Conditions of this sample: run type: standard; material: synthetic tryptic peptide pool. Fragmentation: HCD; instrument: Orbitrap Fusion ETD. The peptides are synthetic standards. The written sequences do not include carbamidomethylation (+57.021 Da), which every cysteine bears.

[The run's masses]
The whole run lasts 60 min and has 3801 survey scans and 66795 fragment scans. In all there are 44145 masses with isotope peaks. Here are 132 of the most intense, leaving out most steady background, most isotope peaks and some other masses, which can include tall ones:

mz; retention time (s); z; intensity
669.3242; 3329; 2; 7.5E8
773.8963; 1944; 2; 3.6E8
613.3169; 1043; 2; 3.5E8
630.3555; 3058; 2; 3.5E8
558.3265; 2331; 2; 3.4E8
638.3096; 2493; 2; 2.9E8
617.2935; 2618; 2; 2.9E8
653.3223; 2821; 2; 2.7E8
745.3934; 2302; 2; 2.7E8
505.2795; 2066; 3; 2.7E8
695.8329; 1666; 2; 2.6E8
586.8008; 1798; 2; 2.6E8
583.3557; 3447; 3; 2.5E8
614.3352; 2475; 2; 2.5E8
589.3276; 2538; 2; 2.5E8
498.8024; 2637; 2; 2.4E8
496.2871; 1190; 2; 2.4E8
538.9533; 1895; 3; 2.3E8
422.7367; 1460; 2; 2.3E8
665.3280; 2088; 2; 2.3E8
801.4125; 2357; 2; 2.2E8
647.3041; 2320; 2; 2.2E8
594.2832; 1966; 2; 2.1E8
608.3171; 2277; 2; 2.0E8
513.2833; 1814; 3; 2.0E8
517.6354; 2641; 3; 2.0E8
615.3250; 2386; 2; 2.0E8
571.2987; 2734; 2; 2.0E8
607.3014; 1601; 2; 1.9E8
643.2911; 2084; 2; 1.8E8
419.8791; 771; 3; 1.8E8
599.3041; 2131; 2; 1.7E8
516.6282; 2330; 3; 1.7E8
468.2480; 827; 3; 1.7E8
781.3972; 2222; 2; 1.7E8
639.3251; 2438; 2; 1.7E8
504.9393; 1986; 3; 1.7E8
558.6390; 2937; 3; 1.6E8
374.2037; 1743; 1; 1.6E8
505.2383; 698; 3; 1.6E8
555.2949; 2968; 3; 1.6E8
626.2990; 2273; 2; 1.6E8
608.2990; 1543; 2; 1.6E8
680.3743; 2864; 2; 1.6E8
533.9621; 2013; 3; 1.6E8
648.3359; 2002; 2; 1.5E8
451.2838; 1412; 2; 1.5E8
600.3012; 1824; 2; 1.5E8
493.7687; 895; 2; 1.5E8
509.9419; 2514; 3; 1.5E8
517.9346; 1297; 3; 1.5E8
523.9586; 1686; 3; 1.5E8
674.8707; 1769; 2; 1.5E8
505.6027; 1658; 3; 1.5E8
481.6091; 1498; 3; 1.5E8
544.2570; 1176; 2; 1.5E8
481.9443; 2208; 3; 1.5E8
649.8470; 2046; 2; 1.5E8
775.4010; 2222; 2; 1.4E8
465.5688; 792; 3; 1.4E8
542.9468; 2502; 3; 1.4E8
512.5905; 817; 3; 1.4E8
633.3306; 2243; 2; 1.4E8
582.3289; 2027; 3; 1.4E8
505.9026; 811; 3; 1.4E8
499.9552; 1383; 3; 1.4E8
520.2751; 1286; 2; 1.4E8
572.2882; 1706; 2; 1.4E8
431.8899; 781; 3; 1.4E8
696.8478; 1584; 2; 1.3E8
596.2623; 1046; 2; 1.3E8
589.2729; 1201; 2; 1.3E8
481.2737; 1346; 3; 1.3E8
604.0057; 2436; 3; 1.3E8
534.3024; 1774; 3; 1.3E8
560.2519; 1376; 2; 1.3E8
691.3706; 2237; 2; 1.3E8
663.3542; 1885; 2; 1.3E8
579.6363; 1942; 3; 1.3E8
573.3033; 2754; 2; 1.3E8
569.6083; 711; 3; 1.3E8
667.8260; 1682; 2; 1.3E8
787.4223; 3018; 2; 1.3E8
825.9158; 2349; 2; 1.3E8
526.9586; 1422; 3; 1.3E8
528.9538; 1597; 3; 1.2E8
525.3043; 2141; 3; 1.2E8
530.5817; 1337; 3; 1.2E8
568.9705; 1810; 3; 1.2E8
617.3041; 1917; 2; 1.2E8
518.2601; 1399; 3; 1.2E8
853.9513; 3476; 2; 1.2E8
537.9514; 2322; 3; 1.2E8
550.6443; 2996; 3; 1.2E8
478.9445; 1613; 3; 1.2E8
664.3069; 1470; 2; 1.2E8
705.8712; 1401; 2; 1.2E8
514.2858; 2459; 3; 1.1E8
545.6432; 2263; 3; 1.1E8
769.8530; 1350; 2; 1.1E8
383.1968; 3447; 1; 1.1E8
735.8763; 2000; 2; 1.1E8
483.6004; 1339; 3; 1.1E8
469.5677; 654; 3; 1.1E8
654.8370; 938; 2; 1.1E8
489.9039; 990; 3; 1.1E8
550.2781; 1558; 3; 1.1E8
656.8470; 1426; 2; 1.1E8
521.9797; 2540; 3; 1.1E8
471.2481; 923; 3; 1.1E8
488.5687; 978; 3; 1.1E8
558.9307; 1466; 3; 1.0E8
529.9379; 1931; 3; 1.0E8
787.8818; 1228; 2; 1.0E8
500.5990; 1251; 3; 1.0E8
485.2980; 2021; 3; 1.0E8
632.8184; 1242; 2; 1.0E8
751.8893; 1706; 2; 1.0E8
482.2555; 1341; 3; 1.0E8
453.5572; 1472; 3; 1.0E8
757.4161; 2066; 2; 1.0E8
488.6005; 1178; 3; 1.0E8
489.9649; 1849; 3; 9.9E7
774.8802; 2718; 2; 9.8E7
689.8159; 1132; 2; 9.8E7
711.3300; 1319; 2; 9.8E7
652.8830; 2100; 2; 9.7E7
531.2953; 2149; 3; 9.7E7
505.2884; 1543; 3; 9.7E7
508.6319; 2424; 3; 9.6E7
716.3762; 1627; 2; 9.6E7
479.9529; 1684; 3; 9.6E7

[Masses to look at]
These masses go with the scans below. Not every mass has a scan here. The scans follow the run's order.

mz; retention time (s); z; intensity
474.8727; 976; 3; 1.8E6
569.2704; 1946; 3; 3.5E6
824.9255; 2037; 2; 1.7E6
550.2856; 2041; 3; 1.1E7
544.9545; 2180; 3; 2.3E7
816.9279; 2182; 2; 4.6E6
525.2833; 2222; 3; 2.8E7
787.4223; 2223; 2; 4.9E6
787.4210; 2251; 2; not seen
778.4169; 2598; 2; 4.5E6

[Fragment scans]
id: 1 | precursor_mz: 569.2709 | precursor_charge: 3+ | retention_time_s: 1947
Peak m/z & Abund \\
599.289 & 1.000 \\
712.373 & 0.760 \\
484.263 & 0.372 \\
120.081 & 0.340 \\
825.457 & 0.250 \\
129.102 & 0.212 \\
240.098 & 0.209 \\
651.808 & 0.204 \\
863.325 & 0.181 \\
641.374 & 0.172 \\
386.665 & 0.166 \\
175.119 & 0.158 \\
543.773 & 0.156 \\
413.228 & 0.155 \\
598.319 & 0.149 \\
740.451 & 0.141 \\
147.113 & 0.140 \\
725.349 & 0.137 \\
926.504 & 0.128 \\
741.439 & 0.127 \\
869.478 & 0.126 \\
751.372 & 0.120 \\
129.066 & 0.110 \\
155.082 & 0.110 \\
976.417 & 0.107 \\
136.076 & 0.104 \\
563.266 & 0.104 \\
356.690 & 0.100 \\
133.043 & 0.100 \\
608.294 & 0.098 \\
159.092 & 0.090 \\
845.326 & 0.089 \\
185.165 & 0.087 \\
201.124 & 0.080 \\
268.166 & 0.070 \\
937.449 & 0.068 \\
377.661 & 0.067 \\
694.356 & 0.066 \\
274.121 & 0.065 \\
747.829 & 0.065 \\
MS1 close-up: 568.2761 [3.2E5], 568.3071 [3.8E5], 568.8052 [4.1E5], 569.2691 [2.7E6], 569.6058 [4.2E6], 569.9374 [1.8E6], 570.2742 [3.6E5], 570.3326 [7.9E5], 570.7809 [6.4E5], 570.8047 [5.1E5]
Peptide: QQFSECTLIDATHR [99%]
Ions assigned: F immonium = 120.081; C(cam) immonium = 133.043; y1 = 175.119; b2-NH3 = 240.098; y6++ = 356.690; y3 = 413.228; y4 = 484.263; y9++ = 543.773; precursor-H2O+++ = 563.266; y5 = 599.289; y10++ = 608.294; y11++ = 651.808; y6-H2O = 694.356; y6 = 712.373; y12++ = 725.349; y7 = 825.457; y8 = 926.504; b8-H2O = 976.417

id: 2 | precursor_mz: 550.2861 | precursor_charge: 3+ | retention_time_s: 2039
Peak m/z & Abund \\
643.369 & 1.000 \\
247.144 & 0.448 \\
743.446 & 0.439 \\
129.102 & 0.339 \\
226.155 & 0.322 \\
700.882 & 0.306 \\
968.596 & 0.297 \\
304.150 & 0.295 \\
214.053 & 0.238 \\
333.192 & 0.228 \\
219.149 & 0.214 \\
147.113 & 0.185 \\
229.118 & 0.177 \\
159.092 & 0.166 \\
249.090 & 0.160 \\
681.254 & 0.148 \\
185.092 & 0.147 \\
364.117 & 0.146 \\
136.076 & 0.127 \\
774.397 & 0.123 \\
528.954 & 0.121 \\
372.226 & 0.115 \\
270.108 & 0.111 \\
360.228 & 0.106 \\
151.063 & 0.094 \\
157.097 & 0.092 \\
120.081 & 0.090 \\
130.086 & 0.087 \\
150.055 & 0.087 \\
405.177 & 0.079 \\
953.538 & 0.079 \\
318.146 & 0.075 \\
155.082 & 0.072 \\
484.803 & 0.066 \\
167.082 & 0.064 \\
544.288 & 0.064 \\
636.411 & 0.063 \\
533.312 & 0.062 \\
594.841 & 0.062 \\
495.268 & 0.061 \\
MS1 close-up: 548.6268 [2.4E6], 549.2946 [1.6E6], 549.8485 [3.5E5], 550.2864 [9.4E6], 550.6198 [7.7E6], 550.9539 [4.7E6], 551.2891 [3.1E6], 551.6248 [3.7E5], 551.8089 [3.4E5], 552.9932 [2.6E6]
Peptide: TM(ox)DPGYPKPITVWK [99%]
Ions assigned: y1-H2O = 129.102; y1-NH3 = 130.086; Y immonium = 136.076; y1 = 147.113; internal PG = 155.082; W immonium = 159.092; b2-CH4SO = 185.092; internal PK = 226.155; b2 = 249.090; internal DPG = 270.108; internal PGY = 318.146; y2 = 333.192; b3 = 364.117; y6++ = 372.226; y8++ = 484.803; precursor-CH4SO+++ = 528.954; y4 = 533.312; y10++ = 594.841; internal PKPITV = 636.411; y11++ = 643.369; b6 = 681.254; y12++ = 700.882; y6 = 743.446; y13++ = 774.397; y8 = 968.596

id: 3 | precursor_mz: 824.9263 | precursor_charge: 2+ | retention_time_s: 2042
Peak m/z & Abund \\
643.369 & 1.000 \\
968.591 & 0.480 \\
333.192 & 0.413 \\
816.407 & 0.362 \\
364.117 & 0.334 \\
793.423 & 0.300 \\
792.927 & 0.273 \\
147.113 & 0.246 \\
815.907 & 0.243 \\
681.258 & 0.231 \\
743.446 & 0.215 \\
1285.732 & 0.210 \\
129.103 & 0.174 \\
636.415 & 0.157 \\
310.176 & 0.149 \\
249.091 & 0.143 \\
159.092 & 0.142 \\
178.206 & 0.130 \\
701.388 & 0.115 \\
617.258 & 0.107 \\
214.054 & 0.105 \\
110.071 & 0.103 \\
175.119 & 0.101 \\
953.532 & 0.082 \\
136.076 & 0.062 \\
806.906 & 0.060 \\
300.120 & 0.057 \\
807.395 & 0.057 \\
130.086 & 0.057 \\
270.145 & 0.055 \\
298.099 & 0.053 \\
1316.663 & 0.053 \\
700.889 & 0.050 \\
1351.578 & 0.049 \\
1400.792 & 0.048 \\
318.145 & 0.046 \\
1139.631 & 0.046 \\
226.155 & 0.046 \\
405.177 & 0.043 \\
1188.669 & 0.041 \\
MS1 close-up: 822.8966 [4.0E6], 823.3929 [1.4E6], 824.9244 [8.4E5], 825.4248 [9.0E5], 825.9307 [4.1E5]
The same neutral mass as scan 2, at another charge and at about the same time. The peaks in common include scan 2's b3, b6, y1, y2, y6, y8, y11++ and y12++.
Peptide: TM(ox)DPGYPKPITVWK [99%]
Ions assigned: y1-H2O = 129.103; y1-NH3 = 130.086; Y immonium = 136.076; y1 = 147.113; W immonium = 159.092; internal PK = 226.155; b2 = 249.091; b3-CH4SO = 300.120; internal PGY = 318.145; y2 = 333.192; b3 = 364.117; b6-CH4SO = 617.258; internal PKPITV = 636.415; y11++ = 643.369; b6 = 681.258; y12++ = 700.889; y6 = 743.446; precursor-CH4SO++ = 792.927; precursor-CH4SO++ M+1 = 793.423; precursor-NH3++ = 816.407; y8 = 968.591; y10 = 1188.669; y11 = 1285.732; b12 = 1316.663

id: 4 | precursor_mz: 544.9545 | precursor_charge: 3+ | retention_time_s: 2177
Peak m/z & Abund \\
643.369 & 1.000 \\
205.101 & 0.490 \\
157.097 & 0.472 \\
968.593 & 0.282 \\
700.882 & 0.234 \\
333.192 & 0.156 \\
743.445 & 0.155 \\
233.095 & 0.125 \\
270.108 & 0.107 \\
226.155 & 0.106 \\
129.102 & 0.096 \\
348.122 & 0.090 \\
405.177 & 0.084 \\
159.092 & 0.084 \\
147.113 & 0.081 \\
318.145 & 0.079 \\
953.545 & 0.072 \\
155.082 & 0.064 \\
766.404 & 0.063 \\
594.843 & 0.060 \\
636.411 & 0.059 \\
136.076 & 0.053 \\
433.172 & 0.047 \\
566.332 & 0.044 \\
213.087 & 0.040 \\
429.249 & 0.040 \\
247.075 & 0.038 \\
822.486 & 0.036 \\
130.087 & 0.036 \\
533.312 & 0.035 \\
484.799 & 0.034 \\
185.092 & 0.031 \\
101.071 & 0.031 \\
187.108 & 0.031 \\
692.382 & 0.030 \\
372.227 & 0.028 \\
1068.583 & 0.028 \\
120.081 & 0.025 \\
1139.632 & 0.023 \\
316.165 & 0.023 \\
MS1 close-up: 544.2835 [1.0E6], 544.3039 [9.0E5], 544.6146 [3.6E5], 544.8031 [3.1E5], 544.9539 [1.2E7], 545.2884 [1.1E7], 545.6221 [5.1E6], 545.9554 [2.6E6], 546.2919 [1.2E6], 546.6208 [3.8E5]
Compared with scan 2, the neutral mass is about 15.99 Da lighter. The peaks in common include scan 2's y4, y6, y6++, y8, y8++, y10++, y11++ and y12++. Shifted by that mass, divided by the ion's charge: that scan's b2 to 233.095, b3 to 348.122, y13++ to 766.404.
Peptide: TMDPGYPKPITVWK [99%]
Ions assigned: y1-H2O = 129.102; y1-NH3 = 130.087; Y immonium = 136.076; y1 = 147.113; internal PG = 155.082; W immonium = 159.092; internal DP-CO = 185.092; a2 = 205.101; internal DP = 213.087; internal PK = 226.155; b2 = 233.095; internal MD = 247.075; internal DPG = 270.108; y2-NH3 = 316.165; internal PGY = 318.145; y2 = 333.192; b3 = 348.122; y6++ = 372.227; y11+++ = 429.249; internal DPGY = 433.172; y8++ = 484.799; y4 = 533.312; y9++ = 566.332; y10++ = 594.843; internal PKPITV = 636.411; y11++ = 643.369; y12++ = 700.882; y6 = 743.445; y13++ = 766.404; y8 = 968.593

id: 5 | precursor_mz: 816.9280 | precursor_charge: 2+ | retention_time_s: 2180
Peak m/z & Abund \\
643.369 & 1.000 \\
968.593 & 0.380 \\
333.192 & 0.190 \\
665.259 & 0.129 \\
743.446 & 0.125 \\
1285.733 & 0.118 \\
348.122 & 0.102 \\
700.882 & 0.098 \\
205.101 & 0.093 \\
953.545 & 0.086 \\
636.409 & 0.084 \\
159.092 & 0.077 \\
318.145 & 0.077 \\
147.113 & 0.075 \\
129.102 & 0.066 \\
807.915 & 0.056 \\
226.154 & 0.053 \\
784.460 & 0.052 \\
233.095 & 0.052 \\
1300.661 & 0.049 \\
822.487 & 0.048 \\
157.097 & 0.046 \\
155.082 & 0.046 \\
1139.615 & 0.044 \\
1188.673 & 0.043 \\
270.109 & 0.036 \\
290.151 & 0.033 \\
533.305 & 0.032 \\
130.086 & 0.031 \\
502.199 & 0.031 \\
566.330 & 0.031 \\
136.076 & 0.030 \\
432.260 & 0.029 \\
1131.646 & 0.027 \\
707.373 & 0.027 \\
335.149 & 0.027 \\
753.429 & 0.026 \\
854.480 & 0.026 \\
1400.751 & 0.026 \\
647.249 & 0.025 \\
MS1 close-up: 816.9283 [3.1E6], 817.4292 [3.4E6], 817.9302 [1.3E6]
The same neutral mass as scan 4, in a different charge state and at about the same time. Shared peaks include scan 4's y1, y2, y4, y6, y8, y9++, y11++ and y12++.
Peptide: TMDPGYPKPITVWK [99%]
Ions assigned: y1-H2O = 129.102; y1-NH3 = 130.086; Y immonium = 136.076; y1 = 147.113; internal PG = 155.082; W immonium = 159.092; a2 = 205.101; internal PK = 226.154; b2 = 233.095; internal DPG = 270.109; internal PGY = 318.145; y2 = 333.192; b3 = 348.122; y3 = 432.260; b5 = 502.199; y4 = 533.305; y9++ = 566.330; internal PKPITV = 636.409; y11++ = 643.369; b6-H2O = 647.249; b6 = 665.259; y12++ = 700.882; y6 = 743.446; precursor-H2O++ = 807.915; y8 = 968.593; y9 = 1131.646; y10 = 1188.673; y11 = 1285.733; b12 = 1300.661; y12 = 1400.751

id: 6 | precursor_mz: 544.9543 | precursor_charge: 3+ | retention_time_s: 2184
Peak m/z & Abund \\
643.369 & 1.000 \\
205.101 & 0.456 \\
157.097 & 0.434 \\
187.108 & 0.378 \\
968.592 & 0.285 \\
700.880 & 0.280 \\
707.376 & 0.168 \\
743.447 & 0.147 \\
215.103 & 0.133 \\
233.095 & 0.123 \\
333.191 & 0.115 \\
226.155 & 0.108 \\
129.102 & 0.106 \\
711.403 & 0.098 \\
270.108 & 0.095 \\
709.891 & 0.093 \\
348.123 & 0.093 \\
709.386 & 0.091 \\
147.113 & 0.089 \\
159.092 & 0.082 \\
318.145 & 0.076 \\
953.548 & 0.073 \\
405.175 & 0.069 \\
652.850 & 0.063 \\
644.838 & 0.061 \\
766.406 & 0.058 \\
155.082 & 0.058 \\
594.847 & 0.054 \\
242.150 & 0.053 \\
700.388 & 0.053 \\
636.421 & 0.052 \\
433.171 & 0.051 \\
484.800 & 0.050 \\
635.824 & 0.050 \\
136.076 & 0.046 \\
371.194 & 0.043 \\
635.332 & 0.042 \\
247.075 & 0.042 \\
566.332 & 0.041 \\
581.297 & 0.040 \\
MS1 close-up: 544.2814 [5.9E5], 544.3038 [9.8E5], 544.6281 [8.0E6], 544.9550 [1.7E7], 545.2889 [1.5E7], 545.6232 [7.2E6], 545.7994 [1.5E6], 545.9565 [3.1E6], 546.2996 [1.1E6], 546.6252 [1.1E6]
The same neutral mass as scan 5, in a different charge state and at about the same time. Shared peaks include scan 5's b3, y1, y2, y6, y8, y9++, y11++ and y12++.
Peptide: TMDPGYPKPITVWK [99%]
Ions assigned: y1-H2O = 129.102; Y immonium = 136.076; y1 = 147.113; internal PG = 155.082; W immonium = 159.092; a2 = 205.101; internal PK = 226.155; b2 = 233.095; internal MD = 247.075; internal DPG = 270.108; internal PGY = 318.145; y2 = 333.191; b3 = 348.123; internal DPGY = 433.171; y8++ = 484.800; y9++ = 566.332; y10++ = 594.847; y11++ = 643.369; y12++ = 700.880; y6 = 743.447; y13++ = 766.406; y8 = 968.592

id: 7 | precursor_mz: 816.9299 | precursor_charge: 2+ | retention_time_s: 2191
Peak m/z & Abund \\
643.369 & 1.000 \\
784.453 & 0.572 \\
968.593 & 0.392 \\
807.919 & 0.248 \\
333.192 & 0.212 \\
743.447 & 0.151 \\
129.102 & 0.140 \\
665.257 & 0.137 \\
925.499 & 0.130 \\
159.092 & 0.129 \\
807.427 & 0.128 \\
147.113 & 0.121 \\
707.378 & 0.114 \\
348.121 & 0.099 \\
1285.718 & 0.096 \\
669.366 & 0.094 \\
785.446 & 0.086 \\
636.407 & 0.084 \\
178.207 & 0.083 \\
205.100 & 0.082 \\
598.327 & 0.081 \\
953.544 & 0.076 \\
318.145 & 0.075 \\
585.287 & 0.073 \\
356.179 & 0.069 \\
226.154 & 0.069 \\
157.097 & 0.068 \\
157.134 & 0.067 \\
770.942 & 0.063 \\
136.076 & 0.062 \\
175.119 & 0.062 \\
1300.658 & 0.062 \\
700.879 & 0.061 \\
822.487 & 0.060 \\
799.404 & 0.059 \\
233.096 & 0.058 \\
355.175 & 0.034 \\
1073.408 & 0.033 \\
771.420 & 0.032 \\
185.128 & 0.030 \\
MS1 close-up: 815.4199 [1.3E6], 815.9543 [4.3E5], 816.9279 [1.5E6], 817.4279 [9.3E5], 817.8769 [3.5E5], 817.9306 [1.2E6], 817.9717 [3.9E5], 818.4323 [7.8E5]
Same neutral mass as scan 4, at another charge and at about the same time. Recurring here: scan 4's b2, b3, y1, y2, y6, y8, y11++ and y12++.
Peptide: TMDPGYPKPITVWK [90%]
Ions assigned: y1-H2O = 129.102; Y immonium = 136.076; y1 = 147.113; W immonium = 159.092; a2 = 205.100; internal PK = 226.154; b2 = 233.096; internal PGY = 318.145; y2 = 333.192; b3 = 348.121; internal PKPITV = 636.407; y11++ = 643.369; b6 = 665.257; y12++ = 700.879; y6 = 743.447; precursor-H2O++ = 807.919; y8 = 968.593; y11 = 1285.718; b12 = 1300.658

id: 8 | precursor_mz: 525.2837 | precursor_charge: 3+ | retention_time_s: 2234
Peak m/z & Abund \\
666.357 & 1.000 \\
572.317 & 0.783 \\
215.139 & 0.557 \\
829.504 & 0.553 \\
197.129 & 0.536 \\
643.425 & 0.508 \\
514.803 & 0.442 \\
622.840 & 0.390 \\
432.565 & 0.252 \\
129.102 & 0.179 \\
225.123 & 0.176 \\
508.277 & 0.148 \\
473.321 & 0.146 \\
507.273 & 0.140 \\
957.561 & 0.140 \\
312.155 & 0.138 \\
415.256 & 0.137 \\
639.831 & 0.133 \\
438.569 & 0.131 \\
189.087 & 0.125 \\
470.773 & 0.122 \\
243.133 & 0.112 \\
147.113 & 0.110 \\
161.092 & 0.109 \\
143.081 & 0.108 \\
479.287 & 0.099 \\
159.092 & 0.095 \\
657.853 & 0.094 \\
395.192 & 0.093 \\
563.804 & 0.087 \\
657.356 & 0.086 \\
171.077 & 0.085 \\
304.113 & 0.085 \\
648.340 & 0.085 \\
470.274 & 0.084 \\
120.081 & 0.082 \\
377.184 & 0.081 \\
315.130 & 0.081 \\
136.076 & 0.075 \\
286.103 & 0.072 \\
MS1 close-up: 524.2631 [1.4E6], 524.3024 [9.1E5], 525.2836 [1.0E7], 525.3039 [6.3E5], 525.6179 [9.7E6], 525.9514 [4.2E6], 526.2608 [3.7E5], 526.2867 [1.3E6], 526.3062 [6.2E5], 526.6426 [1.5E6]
Peptide: ELSTDAQWGIRLGK [99%]
Ions assigned: y1-H2O = 129.102; y1 = 147.113; W immonium = 159.092; internal ST-CO = 161.092; internal ST-H2O = 171.077; internal ST = 189.087; a2 = 215.139; b2-H2O = 225.123; b2 = 243.133; internal STD-H2O = 286.103; internal STD = 304.113; b3-H2O = 312.155; internal DAQ = 315.130; y7++ = 415.256; y8-NH3++ = 470.773; y4 = 473.321; y8++ = 479.287; y9++ = 514.803; y10-NH3++ = 563.804; y10++ = 572.317; y11++ = 622.840; y6 = 643.425; y12-H2O++ = 657.356; y12-H2O++ M+1 = 657.853; y12++ = 666.357; y7 = 829.504; y8 = 957.561

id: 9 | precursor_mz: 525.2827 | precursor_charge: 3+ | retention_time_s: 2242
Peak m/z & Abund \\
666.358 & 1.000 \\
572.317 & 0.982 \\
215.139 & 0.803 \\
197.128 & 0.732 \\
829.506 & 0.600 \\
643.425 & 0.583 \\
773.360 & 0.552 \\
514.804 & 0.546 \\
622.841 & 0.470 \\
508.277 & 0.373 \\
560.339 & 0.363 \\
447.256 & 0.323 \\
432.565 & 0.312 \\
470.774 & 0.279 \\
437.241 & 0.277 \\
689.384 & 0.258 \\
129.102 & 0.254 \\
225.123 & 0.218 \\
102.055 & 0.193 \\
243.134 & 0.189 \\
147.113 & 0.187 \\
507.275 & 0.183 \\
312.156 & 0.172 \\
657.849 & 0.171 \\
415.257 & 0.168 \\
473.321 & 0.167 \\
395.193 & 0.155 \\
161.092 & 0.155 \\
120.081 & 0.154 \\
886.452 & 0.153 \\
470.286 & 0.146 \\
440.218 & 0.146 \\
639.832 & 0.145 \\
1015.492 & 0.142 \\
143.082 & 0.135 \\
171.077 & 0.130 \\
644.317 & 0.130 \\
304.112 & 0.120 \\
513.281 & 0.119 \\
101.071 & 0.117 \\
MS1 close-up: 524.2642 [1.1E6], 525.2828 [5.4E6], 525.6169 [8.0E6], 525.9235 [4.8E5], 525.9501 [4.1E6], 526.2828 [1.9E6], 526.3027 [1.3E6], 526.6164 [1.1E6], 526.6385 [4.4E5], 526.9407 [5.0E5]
The same precursor as scan 8 and at about the same time. Recurring here: scan 8's y4, y6, y7, y7++, y9++, y10++, y11++ and y12++.
Peptide: ELSTDAQWGIRLGK [99%]
Ions assigned: Q immonium = 101.071; a1 = 102.055; y1-H2O = 129.102; y1 = 147.113; a2 = 215.139; b2-H2O = 225.123; b2 = 243.134; internal STD = 304.112; b3-H2O = 312.156; y7++ = 415.257; y8-NH3++ = 470.774; y4 = 473.321; y9++ = 514.804; y10++ = 572.317; y11++ = 622.841; y6 = 643.425; y12-NH3++ = 657.849; y12++ = 666.358; y7 = 829.506

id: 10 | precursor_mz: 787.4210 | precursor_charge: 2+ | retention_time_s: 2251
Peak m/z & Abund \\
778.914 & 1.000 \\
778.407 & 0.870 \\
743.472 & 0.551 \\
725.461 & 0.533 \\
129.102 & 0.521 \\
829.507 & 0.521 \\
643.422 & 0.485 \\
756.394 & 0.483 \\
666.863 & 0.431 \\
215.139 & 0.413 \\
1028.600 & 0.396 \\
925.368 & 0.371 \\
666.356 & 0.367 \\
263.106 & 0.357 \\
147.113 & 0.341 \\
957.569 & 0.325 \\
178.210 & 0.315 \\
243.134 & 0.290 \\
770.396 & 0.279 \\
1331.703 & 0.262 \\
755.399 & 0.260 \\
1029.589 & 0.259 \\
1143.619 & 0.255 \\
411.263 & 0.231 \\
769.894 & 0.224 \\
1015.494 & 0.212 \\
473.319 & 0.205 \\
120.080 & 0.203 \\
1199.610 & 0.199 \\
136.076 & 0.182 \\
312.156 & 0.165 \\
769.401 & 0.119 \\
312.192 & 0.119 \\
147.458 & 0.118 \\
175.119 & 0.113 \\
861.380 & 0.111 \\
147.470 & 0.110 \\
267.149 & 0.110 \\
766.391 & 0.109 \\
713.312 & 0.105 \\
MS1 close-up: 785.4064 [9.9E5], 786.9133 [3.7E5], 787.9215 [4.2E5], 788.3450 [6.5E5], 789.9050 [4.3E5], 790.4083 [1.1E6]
Same neutral mass as scan 9, in a different charge state and at about the same time. Shared peaks include scan 9's b2, y1, y4, y6, y7 and y12++.
Peptide: ELSTDAQWGIRLGK [99%]
Ions assigned: y1-H2O = 129.102; y1 = 147.113; a2 = 215.139; b2 = 243.134; b3-H2O = 312.156; y4 = 473.319; y6 = 643.422; y12++ = 666.356; y12++ M+1 = 666.863; precursor-H2O++ = 778.407; precursor-NH3++ = 778.914; y7 = 829.507; y8 = 957.569; y9 = 1028.600; y9 M+1 = 1029.589; y10 = 1143.619; y12 = 1331.703

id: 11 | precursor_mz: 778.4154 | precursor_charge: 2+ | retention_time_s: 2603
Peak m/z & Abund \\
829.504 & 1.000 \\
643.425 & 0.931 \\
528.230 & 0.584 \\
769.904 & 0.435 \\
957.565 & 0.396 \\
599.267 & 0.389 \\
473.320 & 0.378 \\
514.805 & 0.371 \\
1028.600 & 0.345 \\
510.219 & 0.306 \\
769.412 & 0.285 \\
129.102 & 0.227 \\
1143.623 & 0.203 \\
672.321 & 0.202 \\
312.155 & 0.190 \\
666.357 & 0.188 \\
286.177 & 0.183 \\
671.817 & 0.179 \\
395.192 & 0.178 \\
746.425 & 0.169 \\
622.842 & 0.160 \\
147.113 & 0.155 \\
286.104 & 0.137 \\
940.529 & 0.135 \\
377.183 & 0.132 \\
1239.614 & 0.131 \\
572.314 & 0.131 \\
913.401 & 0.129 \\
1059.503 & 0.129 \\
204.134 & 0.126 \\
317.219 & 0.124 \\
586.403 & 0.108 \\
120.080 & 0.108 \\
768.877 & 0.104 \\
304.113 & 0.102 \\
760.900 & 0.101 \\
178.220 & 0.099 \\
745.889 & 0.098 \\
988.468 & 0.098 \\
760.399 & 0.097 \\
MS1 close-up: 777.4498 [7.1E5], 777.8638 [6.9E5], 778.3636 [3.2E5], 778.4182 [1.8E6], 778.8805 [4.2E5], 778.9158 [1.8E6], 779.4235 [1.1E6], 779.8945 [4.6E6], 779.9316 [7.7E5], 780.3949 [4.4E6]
Against scan 9, this peptide measures about 18.01 Da lighter. Recurring here: that scan's y1, y4, y6, y7, y9++, y10++, y11++ and y12++.
Peptide: E(-h2o)LSTDAQWGIRLGK [85%]
Ions assigned: y1-H2O = 129.102; y1 = 147.113; y2 = 204.134; internal STD-H2O = 286.104; internal STD = 304.113; b3 = 312.155; y3 = 317.219; b4-H2O = 395.192; y4 = 473.320; b5-H2O = 510.219; y9++ = 514.805; b5 = 528.230; y10++ = 572.314; y5 = 586.403; b6 = 599.267; y11++ = 622.842; y6 = 643.425; y12++ = 666.357; precursor-H2O++ = 769.412; precursor-NH3++ = 769.904; y7 = 829.504; b8 = 913.401; y8-NH3 = 940.529; y8 = 957.565; y9 = 1028.600; y10 = 1143.623; b11 = 1239.614

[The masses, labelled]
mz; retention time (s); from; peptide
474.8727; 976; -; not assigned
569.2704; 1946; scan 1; QQFSECTLIDATHR
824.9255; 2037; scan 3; TM(ox)DPGYPKPITVWK
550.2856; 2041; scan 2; TM(ox)DPGYPKPITVWK
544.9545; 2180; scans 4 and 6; TMDPGYPKPITVWK
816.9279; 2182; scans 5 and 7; TMDPGYPKPITVWK
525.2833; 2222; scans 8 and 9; ELSTDAQWGIRLGK
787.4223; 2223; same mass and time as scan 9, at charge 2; ELSTDAQWGIRLGK
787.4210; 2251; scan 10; ELSTDAQWGIRLGK
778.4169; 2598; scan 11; E(-h2o)LSTDAQWGIRLGK